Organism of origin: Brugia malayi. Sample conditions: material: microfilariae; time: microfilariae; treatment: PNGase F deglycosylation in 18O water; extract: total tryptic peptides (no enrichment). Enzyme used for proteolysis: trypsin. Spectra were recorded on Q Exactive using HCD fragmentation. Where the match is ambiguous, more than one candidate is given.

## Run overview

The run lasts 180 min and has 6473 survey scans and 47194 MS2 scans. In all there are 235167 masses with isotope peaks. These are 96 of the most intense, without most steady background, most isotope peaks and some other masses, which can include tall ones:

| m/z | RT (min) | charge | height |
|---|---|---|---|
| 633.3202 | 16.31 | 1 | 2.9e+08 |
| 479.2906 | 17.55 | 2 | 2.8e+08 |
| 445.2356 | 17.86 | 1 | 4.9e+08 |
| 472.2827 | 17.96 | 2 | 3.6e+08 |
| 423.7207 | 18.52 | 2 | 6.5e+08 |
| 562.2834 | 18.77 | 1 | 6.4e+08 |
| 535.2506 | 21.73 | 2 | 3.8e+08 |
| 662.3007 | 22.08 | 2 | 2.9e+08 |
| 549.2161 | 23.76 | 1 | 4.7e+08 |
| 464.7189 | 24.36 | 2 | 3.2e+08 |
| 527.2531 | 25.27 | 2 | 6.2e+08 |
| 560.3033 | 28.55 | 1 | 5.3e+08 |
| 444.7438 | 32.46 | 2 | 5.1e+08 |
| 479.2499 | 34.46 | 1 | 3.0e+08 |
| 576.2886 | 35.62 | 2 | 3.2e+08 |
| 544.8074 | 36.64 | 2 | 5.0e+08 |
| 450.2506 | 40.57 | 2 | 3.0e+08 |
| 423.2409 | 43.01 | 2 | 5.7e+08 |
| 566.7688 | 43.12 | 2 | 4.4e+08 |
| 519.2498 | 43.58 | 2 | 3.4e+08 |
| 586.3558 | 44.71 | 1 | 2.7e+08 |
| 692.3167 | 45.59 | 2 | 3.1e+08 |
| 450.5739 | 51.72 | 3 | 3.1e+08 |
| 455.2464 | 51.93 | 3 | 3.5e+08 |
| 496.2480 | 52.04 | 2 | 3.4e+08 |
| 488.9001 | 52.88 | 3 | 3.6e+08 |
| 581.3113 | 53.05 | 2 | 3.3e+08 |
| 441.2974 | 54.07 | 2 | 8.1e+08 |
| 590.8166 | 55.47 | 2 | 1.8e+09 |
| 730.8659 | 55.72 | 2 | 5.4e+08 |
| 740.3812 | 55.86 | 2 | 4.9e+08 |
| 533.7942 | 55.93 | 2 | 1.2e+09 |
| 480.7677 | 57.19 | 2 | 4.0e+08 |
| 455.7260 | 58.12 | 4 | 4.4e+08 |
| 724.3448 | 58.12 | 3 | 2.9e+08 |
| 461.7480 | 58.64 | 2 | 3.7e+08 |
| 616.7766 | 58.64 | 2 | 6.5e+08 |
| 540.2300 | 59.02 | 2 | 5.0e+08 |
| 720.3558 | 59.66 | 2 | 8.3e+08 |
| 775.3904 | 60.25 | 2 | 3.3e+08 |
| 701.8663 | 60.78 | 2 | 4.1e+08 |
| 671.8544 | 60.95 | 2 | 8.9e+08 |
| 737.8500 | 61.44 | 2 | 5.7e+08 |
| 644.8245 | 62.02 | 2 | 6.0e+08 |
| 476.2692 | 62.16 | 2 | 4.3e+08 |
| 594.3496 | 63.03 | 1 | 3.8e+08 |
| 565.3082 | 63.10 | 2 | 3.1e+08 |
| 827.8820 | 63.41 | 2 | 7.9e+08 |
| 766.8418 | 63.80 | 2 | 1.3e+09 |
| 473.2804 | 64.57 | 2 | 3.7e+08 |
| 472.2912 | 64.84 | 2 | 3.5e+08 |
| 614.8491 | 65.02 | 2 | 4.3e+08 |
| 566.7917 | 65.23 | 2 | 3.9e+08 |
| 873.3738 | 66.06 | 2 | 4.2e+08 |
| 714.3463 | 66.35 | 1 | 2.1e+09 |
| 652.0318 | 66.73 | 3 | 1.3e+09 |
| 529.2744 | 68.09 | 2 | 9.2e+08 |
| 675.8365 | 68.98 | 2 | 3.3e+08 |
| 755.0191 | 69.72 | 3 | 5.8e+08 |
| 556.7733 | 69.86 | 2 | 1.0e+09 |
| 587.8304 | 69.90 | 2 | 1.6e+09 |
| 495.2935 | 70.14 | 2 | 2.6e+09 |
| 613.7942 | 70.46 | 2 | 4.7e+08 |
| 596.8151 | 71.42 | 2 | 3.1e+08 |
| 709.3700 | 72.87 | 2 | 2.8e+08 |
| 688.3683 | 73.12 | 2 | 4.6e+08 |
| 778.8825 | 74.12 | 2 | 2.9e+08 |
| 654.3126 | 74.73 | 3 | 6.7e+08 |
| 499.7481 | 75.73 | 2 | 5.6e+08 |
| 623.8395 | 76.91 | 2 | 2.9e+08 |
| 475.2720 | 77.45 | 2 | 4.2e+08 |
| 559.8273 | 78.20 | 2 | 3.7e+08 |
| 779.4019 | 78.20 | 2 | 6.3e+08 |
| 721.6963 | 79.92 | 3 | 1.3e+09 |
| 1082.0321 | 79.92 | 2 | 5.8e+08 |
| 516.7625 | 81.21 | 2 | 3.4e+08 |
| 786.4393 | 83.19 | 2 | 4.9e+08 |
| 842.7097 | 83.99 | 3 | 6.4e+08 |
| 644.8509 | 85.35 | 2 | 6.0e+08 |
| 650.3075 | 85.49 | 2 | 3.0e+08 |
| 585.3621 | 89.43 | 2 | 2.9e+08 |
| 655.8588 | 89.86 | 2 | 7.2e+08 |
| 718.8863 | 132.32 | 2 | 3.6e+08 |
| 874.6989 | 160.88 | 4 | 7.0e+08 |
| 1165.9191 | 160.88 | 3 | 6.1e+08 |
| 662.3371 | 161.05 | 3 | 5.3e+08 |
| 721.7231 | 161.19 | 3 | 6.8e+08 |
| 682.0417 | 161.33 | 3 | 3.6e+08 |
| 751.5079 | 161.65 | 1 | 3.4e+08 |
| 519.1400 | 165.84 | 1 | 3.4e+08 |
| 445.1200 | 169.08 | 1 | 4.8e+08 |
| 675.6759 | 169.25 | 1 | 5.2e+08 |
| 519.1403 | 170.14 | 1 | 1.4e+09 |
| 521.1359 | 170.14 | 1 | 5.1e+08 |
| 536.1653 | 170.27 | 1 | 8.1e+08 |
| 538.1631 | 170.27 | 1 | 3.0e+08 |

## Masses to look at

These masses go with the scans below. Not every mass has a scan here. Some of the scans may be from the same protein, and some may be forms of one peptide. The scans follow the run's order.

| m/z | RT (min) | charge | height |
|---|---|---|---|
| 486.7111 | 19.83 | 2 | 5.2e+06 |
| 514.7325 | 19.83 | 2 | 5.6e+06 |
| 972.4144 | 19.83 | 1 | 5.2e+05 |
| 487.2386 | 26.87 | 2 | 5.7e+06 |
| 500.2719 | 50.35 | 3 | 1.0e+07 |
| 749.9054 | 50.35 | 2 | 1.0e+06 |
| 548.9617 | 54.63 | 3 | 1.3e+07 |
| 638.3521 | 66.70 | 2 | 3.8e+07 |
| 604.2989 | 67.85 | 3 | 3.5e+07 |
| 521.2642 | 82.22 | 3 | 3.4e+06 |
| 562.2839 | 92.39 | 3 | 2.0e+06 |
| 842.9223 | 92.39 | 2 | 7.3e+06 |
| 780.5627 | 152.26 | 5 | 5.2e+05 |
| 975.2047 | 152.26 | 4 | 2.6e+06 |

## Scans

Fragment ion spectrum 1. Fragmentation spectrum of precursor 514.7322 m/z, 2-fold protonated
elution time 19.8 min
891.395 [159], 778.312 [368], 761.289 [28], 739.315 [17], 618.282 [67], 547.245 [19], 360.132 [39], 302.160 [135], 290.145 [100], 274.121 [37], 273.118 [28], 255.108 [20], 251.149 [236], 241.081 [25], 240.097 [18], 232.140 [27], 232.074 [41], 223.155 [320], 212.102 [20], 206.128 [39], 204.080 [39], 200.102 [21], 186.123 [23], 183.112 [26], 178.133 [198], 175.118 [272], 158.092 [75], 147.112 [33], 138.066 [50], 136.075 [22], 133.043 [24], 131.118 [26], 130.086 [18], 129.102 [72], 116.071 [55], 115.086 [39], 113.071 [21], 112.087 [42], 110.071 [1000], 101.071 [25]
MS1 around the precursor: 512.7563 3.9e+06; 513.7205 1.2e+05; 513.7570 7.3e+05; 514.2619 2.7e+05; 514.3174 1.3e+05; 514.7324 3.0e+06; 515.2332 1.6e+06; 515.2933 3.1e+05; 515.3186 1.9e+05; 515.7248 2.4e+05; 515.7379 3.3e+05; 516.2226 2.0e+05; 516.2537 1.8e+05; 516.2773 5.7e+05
Likeliest peptide: HLC(+57.02)AQEDR [firm, 99%]
Protein: BMA-UNC-44, isoform h (Bma-unc-44, A0A0J9XLP7)
Fragment matches:
mz,ion
101.071,Imm-Q
110.071,Imm-H
112.087,Imm-R-17
133.043,Imm-C(cam)
158.092,y1-17
175.118,y1
200.102,int(AQ)
204.080,int(C(+57.02)A-28)
223.155,a2
232.074,int(C(+57.02)A)
251.149,b2
273.118,y2-17
274.121,int(LC(+57.02))
290.145,y2
360.132,int(C(+57.02)AQ)
547.245,y4
618.282,y5
739.315,b6
761.289,y6-17
778.312,y6
891.395,y7

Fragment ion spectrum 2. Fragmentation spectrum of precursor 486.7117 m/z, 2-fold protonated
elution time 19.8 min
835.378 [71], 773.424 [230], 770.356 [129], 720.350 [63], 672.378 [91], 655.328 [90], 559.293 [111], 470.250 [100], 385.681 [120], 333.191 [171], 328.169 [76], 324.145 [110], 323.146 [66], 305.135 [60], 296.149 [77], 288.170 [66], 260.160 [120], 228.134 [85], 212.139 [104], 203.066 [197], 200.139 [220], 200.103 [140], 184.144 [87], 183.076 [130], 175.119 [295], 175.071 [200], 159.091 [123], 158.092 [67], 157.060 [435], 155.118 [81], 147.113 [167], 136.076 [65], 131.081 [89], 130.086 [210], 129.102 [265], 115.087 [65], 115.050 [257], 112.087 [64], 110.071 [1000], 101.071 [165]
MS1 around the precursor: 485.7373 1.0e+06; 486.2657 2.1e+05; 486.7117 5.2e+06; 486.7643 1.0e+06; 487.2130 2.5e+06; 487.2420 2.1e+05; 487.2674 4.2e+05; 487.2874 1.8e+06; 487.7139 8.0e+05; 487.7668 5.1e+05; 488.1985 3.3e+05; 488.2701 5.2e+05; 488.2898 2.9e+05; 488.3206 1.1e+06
Likeliest peptide: SDDGQHWK [firm, 99%]
Protein: BMA-UNC-44, isoform h (Bma-unc-44, A0A0J9XLP7)
Fragment matches:
mz,ion
101.071,Imm-Q
110.071,Imm-H
129.102,y1-18
130.086,y1-17
147.113,y1
159.091,Imm-W
175.071,a2
203.066,b2
296.149,int(HW-28)
323.146,int(GQH)
324.145,int(HW)
328.169,y5^2
333.191,y2
385.681,y6^2
470.250,y3
655.328,y5
770.356,y6

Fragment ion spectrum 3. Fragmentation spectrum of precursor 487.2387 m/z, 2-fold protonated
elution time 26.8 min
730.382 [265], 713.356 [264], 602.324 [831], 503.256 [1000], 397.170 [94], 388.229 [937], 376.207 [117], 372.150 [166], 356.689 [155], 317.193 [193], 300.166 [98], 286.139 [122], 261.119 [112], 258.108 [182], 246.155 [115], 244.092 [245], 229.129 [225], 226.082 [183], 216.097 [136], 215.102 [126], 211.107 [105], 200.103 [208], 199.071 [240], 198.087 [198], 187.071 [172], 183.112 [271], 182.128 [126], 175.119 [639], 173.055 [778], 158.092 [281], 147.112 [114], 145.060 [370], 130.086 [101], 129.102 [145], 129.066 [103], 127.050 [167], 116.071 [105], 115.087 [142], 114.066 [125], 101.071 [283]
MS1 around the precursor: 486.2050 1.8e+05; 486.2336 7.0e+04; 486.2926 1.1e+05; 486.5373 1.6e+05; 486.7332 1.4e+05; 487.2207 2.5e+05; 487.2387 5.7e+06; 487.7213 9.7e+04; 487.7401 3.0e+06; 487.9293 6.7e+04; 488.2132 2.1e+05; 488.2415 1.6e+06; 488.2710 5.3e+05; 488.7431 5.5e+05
Likeliest peptide: N(+0.98)GAQVDAAAR [firm, 98%]
Protein: BMA-UNC-44, isoform h (Bma-unc-44, A0A0J9XLP7)
Fragment matches:
mz,ion
101.071,Imm-Q
129.066,int(GA)
145.060,a2
158.092,y1-17
173.055,b2
175.119,y1
187.071,int(DA)
200.103,int(AQ)
215.102,int(VD)
216.097,a3
226.082,b3-18
229.129,y2-17
244.092,b3
246.155,y2
258.108,int(DAA)
286.139,int(VDA)
300.166,y3-17
317.193,y3
356.689,y7-18^2
372.150,b4
388.229,y4
503.256,y5
602.324,y6
713.356,y7-17
730.382,y7

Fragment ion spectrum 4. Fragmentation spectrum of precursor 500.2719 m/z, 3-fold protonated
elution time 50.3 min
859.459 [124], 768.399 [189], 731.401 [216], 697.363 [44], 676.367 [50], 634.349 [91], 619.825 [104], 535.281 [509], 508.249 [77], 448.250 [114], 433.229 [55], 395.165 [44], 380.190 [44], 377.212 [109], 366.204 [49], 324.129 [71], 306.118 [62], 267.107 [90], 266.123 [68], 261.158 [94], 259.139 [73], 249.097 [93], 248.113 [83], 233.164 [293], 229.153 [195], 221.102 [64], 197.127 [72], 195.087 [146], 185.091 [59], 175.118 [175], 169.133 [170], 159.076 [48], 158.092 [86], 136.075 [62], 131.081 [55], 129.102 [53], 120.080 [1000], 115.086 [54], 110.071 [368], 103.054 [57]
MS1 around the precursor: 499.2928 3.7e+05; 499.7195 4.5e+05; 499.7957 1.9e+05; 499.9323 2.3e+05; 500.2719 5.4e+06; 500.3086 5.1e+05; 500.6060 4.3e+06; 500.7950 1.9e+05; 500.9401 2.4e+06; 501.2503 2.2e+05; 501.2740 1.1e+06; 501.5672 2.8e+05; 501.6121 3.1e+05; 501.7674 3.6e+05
Likeliest peptide: FLIEHGAPVSATTR [firm, 99%]
Protein: BMA-UNC-44, isoform h (Bma-unc-44, A0A0J9XLP7)
Fragment matches:
mz,ion
110.071,Imm-H
120.080,Imm-F
131.081,int(SA-28)
158.092,y1-17
159.076,int(SA)
169.133,int(PV-28)
175.118,y1
195.087,int(HG)
197.127,int(PV)
233.164,a2
249.097,int(EH-18)
259.139,y2-17
261.158,b2
266.123,int(HGA)
267.107,int(EH)
306.118,int(EHG-18)
324.129,int(EHG)
366.204,y7^2
377.212,y3
380.190,int(IEH)
395.165,int(EHGA)
433.229,b8^2
448.250,y4
535.281,y5
619.825,y12^2
634.349,y6
676.367,y13^2
697.363,b6
731.401,y7
768.399,b7
859.459,y9

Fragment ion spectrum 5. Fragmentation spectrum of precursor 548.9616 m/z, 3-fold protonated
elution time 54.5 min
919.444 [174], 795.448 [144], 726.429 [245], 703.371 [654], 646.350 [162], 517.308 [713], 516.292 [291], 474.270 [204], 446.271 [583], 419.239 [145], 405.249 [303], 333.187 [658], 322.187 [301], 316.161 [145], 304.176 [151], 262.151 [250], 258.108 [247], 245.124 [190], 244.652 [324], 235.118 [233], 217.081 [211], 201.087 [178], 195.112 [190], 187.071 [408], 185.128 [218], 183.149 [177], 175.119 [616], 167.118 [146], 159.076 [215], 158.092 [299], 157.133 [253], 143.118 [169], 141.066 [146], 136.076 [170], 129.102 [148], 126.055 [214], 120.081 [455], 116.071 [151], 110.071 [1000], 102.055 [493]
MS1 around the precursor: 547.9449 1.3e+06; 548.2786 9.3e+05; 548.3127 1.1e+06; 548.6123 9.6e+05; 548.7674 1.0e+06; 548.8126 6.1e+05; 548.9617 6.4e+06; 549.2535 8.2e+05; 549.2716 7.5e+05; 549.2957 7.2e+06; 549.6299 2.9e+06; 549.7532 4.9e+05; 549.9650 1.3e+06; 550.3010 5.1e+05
Likeliest peptide: LAHPPPLSEGEALASR [firm, 99%]
Protein: BMA-UNC-44, isoform h (Bma-unc-44, A0A0J9XLP7)
Fragment matches:
mz,ion
102.055,Imm-E
110.071,Imm-H
141.066,int(AS-18)
157.133,a2
158.092,y1-17
159.076,int(AS)
167.118,b2-18
175.119,y1
185.128,b2
187.071,int(EG)
195.112,int(PP)
201.087,int(EA)
217.081,int(SE)
235.118,int(HP)
245.124,y2-17
258.108,int(GEA)
262.151,y2
304.176,b3-18
316.161,y3-17
322.187,b3
333.187,y3
405.249,int(PPPL)
419.239,b4
446.271,y4
516.292,b5
517.308,y5
646.350,y6
703.371,y7
726.429,b7
795.448,b8-18
919.444,y9

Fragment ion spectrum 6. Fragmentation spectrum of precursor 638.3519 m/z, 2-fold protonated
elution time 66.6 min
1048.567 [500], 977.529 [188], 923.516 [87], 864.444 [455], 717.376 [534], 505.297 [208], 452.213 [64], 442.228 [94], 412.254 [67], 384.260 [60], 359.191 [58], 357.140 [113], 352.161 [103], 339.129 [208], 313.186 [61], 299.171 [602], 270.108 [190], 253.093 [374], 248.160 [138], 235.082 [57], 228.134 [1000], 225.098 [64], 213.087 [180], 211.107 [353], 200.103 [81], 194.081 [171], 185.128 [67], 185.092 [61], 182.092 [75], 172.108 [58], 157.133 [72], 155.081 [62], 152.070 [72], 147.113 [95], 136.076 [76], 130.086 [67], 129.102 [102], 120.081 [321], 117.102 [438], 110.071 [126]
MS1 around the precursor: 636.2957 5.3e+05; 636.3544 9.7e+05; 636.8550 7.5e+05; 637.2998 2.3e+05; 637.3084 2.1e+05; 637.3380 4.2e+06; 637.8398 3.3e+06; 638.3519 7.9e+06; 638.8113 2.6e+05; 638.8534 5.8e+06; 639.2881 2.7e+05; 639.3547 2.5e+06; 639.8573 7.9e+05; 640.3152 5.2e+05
Likeliest peptide: VQAIFPDGSLTK [firm, 99%]
Protein: BMA-UNC-44, isoform h (Bma-unc-44, A0A0J9XLP7)
Fragment matches:
mz,ion
120.081,Imm-F
129.102,y1-18
130.086,y1-17
147.113,y1
157.133,int(AI-28)
172.108,int(QA-28)
185.092,int(PD-28)
185.128,int(AI)
200.103,int(QA)
211.107,b2-17
213.087,int(PD)
228.134,b2
248.160,y2
270.108,int(PDG)
299.171,b3
313.186,int(QAI)
357.140,int(PDGS)
359.191,y7^2
384.260,a4
412.254,b4
505.297,y5
717.376,y7
864.444,y8
977.529,y9
1048.567,y10

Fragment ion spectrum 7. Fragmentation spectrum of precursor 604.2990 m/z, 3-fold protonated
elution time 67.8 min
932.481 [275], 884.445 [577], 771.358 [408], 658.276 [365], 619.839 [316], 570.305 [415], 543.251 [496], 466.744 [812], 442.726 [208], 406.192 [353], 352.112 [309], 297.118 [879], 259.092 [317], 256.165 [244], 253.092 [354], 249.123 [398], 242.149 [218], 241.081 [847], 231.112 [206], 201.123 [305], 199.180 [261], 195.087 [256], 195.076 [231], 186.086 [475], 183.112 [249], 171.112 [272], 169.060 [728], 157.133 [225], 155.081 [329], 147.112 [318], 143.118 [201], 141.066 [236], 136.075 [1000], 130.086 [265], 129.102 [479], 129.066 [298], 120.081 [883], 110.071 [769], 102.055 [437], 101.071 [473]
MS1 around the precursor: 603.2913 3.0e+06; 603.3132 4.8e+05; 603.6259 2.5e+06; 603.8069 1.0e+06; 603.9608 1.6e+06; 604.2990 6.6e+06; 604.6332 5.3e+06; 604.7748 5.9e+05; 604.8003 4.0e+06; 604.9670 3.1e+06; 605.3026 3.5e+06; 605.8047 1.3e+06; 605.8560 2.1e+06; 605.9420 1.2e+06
Likeliest peptide: EGQEEVAAILIDHGSDK [firm, 99%]
Protein: BMA-UNC-44, isoform h (Bma-unc-44, A0A0J9XLP7)
Fragment matches:
mz,ion
101.071,Imm-Q
102.055,a1
110.071,Imm-H
129.102,y1-18
130.086,y1-17
143.118,int(VA-28)
147.112,y1
169.060,b2-18
171.112,int(VA)
186.086,int(GQ)
195.087,y4-17^2
241.081,int(EE-18)
242.149,int(VAA)
253.092,int(DH)
256.165,int(AAI)
259.092,int(EE)
297.118,b3-18
406.192,y4
442.726,y8^2
543.251,y5
570.305,y11^2
619.839,y12^2
658.276,y6
771.358,y7
884.445,y8

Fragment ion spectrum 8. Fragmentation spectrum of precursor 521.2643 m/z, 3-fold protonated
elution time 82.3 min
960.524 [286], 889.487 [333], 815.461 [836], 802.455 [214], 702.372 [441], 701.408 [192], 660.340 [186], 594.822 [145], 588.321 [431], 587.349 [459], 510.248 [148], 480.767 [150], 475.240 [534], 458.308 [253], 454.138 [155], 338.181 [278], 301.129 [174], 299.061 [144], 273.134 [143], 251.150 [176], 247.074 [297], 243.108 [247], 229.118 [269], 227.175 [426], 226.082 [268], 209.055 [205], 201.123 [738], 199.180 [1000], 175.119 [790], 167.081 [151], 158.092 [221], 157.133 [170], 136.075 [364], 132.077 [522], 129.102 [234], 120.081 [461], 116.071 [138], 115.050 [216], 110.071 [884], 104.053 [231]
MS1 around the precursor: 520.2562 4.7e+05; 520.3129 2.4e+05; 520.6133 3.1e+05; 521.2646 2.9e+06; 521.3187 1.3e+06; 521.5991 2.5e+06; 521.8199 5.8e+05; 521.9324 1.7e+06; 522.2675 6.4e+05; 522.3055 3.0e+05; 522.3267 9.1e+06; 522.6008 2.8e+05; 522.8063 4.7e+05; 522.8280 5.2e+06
Likeliest peptide: NQMDIASTLLHYR [firm, 99%]
Protein: BMA-UNC-44, isoform h (Bma-unc-44, A0A0J9XLP7)
Fragment matches:
mz,ion
104.053,Imm-M
110.071,Imm-H
136.075,Imm-Y
158.092,y1-17
175.119,y1
199.180,int(LL-28)
201.123,int(DI-28)
226.082,b2-17
227.175,int(LL)
229.118,int(DI)
243.108,b2
247.074,int(MD)
251.150,int(LH)
273.134,int(HY-28)
301.129,int(HY)
338.181,y2
475.240,y3
480.767,y8^2
588.321,y4
594.822,y10^2
660.340,y11^2
701.408,y5
802.455,y6
889.487,y7
960.524,y8

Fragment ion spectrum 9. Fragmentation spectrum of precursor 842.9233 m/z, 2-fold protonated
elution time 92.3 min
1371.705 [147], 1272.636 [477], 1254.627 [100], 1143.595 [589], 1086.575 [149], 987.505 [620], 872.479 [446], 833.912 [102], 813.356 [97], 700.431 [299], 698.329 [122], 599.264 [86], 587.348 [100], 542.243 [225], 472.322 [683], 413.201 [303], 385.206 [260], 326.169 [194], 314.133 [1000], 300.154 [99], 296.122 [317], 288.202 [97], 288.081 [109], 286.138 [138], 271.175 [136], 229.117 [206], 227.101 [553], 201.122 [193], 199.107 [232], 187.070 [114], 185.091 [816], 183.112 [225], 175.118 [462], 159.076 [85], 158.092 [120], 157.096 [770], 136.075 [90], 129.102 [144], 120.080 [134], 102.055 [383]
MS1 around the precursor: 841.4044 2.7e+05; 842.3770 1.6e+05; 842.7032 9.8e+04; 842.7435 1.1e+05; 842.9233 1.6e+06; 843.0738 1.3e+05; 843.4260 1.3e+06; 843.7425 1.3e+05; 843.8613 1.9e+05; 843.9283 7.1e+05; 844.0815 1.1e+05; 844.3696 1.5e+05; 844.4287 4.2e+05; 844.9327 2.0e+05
Likeliest peptide: SPEVEGVDGDLDALIR [firm, 99%]
Protein: BMA-UNC-44, isoform h (Bma-unc-44, A0A0J9XLP7)
Fragment matches:
mz,ion
102.055,Imm-E
157.096,a2
158.092,y1-17
159.076,int(EG-28)
175.118,y1
185.091,b2
187.070,int(EG)
199.107,int(PE-28)
201.122,int(EV-28)
227.101,int(PE)
229.117,int(EV)
271.175,y2-17
286.138,a3
288.081,int(DGD)
288.202,y2
296.122,b3-18
300.154,int(LDA)
314.133,b3
326.169,int(PEV)
385.206,a4
413.201,b4
472.322,y4
542.243,b5
587.348,y5
599.264,b6
698.329,b7
700.431,y6
813.356,b8
833.912,precursor-18^2
872.479,y8
987.505,y9
1086.575,y10
1143.595,y11
1254.627,y12-18
1272.636,y12
1371.705,y13

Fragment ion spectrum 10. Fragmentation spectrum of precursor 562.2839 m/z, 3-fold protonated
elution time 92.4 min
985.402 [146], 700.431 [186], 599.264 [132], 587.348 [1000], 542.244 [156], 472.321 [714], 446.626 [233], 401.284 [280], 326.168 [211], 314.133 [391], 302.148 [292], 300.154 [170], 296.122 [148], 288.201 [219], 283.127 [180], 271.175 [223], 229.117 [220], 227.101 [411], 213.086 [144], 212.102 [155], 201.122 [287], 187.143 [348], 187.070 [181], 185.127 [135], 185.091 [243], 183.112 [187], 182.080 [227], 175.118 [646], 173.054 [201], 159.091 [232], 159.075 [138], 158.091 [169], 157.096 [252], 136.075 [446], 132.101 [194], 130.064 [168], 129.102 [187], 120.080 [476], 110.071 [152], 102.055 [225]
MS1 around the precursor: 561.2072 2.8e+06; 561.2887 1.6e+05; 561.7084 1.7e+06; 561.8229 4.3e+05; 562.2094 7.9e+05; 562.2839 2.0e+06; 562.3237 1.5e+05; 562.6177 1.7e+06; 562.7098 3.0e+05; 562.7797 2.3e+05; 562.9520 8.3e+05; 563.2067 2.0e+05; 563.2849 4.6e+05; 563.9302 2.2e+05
Same neutral mass as scan 9, in a different charge state and at about the same time. Shared peaks include scan 9's b3, b5, b6, y1, y2, y4, y5 and y6.
Likeliest peptide: SPEVEGVDGDLDALIR [firm, 99%]
Protein: BMA-UNC-44, isoform h (Bma-unc-44, A0A0J9XLP7)
Fragment matches:
mz,ion
102.055,Imm-E
157.096,a2
158.091,y1-17
159.075,int(EG-28)
173.054,int(DG)
175.118,y1
185.091,b2
185.127,int(AL)
187.070,int(EG)
201.122,int(EV-28)
227.101,int(PE)
229.117,int(EV)
271.175,y2-17
288.201,y2
296.122,b3-18
300.154,int(LDA)
314.133,b3
326.168,int(PEV)
401.284,y3
472.321,y4
542.244,b5
587.348,y5
599.264,b6
700.431,y6
985.402,b10

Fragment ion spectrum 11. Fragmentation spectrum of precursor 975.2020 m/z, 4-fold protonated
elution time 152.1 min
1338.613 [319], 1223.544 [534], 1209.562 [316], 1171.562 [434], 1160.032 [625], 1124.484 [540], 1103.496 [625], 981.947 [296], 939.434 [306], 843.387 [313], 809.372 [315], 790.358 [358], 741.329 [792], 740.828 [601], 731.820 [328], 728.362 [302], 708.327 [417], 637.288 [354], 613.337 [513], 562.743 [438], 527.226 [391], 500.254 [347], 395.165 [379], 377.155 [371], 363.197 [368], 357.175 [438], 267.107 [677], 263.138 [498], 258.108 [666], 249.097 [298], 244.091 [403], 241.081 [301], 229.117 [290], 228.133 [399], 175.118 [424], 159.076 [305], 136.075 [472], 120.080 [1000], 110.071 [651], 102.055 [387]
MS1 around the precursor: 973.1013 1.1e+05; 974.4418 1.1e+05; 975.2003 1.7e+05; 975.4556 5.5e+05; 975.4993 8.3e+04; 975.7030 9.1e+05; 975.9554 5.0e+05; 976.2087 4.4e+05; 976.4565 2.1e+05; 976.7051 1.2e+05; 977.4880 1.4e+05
Likeliest peptide: EHQLEATEDAVQEVLNESFDAEELSQLDDLHTSR [firm, 99%]
Protein: BMA-UNC-44, isoform h (Bma-unc-44, A0A0J9XLP7)
Fragment matches:
mz,ion
102.055,a1
110.071,Imm-H
120.080,Imm-F
175.118,y1
228.133,int(VQ)
229.117,int(EV)
244.091,int(NE)
249.097,b2-18
258.108,int(QE)
267.107,b2
357.175,int(VQE)
363.197,y3
377.155,b3-18
395.165,b3
500.254,y4
527.226,b9^2
562.743,b10^2
613.337,y5
637.288,b5
708.327,b6
728.362,y6
731.820,b13-18^2
740.828,b13^2
741.329,b13^2+i
790.358,b14^2
809.372,b7
843.387,y7
981.947,y17^2
1103.496,y19^2
1124.484,b10
1160.032,y20^2
1171.562,y10
1209.562,y21^2
1223.544,b11

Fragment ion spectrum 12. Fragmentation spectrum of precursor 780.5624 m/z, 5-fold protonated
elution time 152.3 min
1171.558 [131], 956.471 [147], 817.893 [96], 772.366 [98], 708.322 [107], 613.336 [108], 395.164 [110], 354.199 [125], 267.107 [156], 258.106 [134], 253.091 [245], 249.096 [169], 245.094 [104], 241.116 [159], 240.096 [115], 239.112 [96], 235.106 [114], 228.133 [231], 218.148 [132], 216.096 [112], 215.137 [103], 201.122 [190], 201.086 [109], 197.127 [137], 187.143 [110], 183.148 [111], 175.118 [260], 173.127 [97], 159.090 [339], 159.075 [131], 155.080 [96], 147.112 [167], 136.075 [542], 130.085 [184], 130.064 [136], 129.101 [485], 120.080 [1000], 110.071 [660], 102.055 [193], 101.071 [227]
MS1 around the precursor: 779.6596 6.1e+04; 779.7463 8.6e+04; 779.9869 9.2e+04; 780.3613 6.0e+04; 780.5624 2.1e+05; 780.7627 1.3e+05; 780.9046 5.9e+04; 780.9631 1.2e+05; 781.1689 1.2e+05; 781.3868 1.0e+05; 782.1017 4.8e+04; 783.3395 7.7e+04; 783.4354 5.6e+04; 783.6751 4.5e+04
Likeliest peptide: EHQLEATEDAVQEVLNESFDAEELSQLDDLHTSR as its M+1 isotope [speculative, 35%] / EHQLEATEDAVQEVLN(+0.98)ESFDAEELSQLDDLHTSR [speculative, 20%] / EHQLEATEDAVQ(+0.98)EVLNESFDAEELSQLDDLHTSR [speculative, 5%]
The 1 Da shift has two readings: isotope or deamidation.
Protein: BMA-UNC-44, isoform h (Bma-unc-44, A0A0J9XLP7), if the peptide is right
Fragment matches for the leading candidate:
mz,ion
101.071,Imm-Q
102.055,a1
110.071,Imm-H
120.080,Imm-F
175.118,y1
239.112,a2
249.096,b2-18
267.107,b2
395.164,b3
613.336,y5
708.322,b6
956.471,y8
1171.558,y10

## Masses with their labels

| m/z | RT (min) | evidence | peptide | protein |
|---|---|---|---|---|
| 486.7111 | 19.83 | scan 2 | SDDGQHWK | Bma-unc-44 |
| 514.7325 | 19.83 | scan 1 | HLC(+57.02)AQEDR | Bma-unc-44 |
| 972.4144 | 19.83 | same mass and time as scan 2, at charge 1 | SDDGQHWK | Bma-unc-44 |
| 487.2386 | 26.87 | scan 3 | N(+0.98)GAQVDAAAR | Bma-unc-44 |
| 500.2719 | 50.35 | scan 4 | FLIEHGAPVSATTR | Bma-unc-44 |
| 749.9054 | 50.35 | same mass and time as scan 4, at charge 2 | FLIEHGAPVSATTR | Bma-unc-44 |
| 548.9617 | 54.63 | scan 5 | LAHPPPLSEGEALASR | Bma-unc-44 |
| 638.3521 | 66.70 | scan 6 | VQAIFPDGSLTK | Bma-unc-44 |
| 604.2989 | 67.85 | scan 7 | EGQEEVAAILIDHGSDK | Bma-unc-44 |
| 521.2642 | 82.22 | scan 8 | NQMDIASTLLHYR | Bma-unc-44 |
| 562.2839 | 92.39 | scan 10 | SPEVEGVDGDLDALIR | Bma-unc-44 |
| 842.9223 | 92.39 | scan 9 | SPEVEGVDGDLDALIR | Bma-unc-44 |
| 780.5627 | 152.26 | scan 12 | EHQLEATEDAVQEVLNESFDAEELSQLDDLHTSR as its M+1 isotope (only a guess) | Bma-unc-44, if the peptide is right |
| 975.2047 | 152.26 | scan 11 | EHQLEATEDAVQEVLNESFDAEELSQLDDLHTSR | Bma-unc-44 |

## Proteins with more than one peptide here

- Scans 1, 2, 3, 4, 5, 6, 7, 8, 9, 10 and 11: 10 peptides of BMA-UNC-44, isoform h (Bma-unc-44, A0A0J9XLP7). These scans cover residues 519-528, 573-589, 673-685, 733-740, 779-792, 927-942, 1023-1038, 1075-1116 and 1157-1168 of its 5679 residues. Scan 12 may belong here too.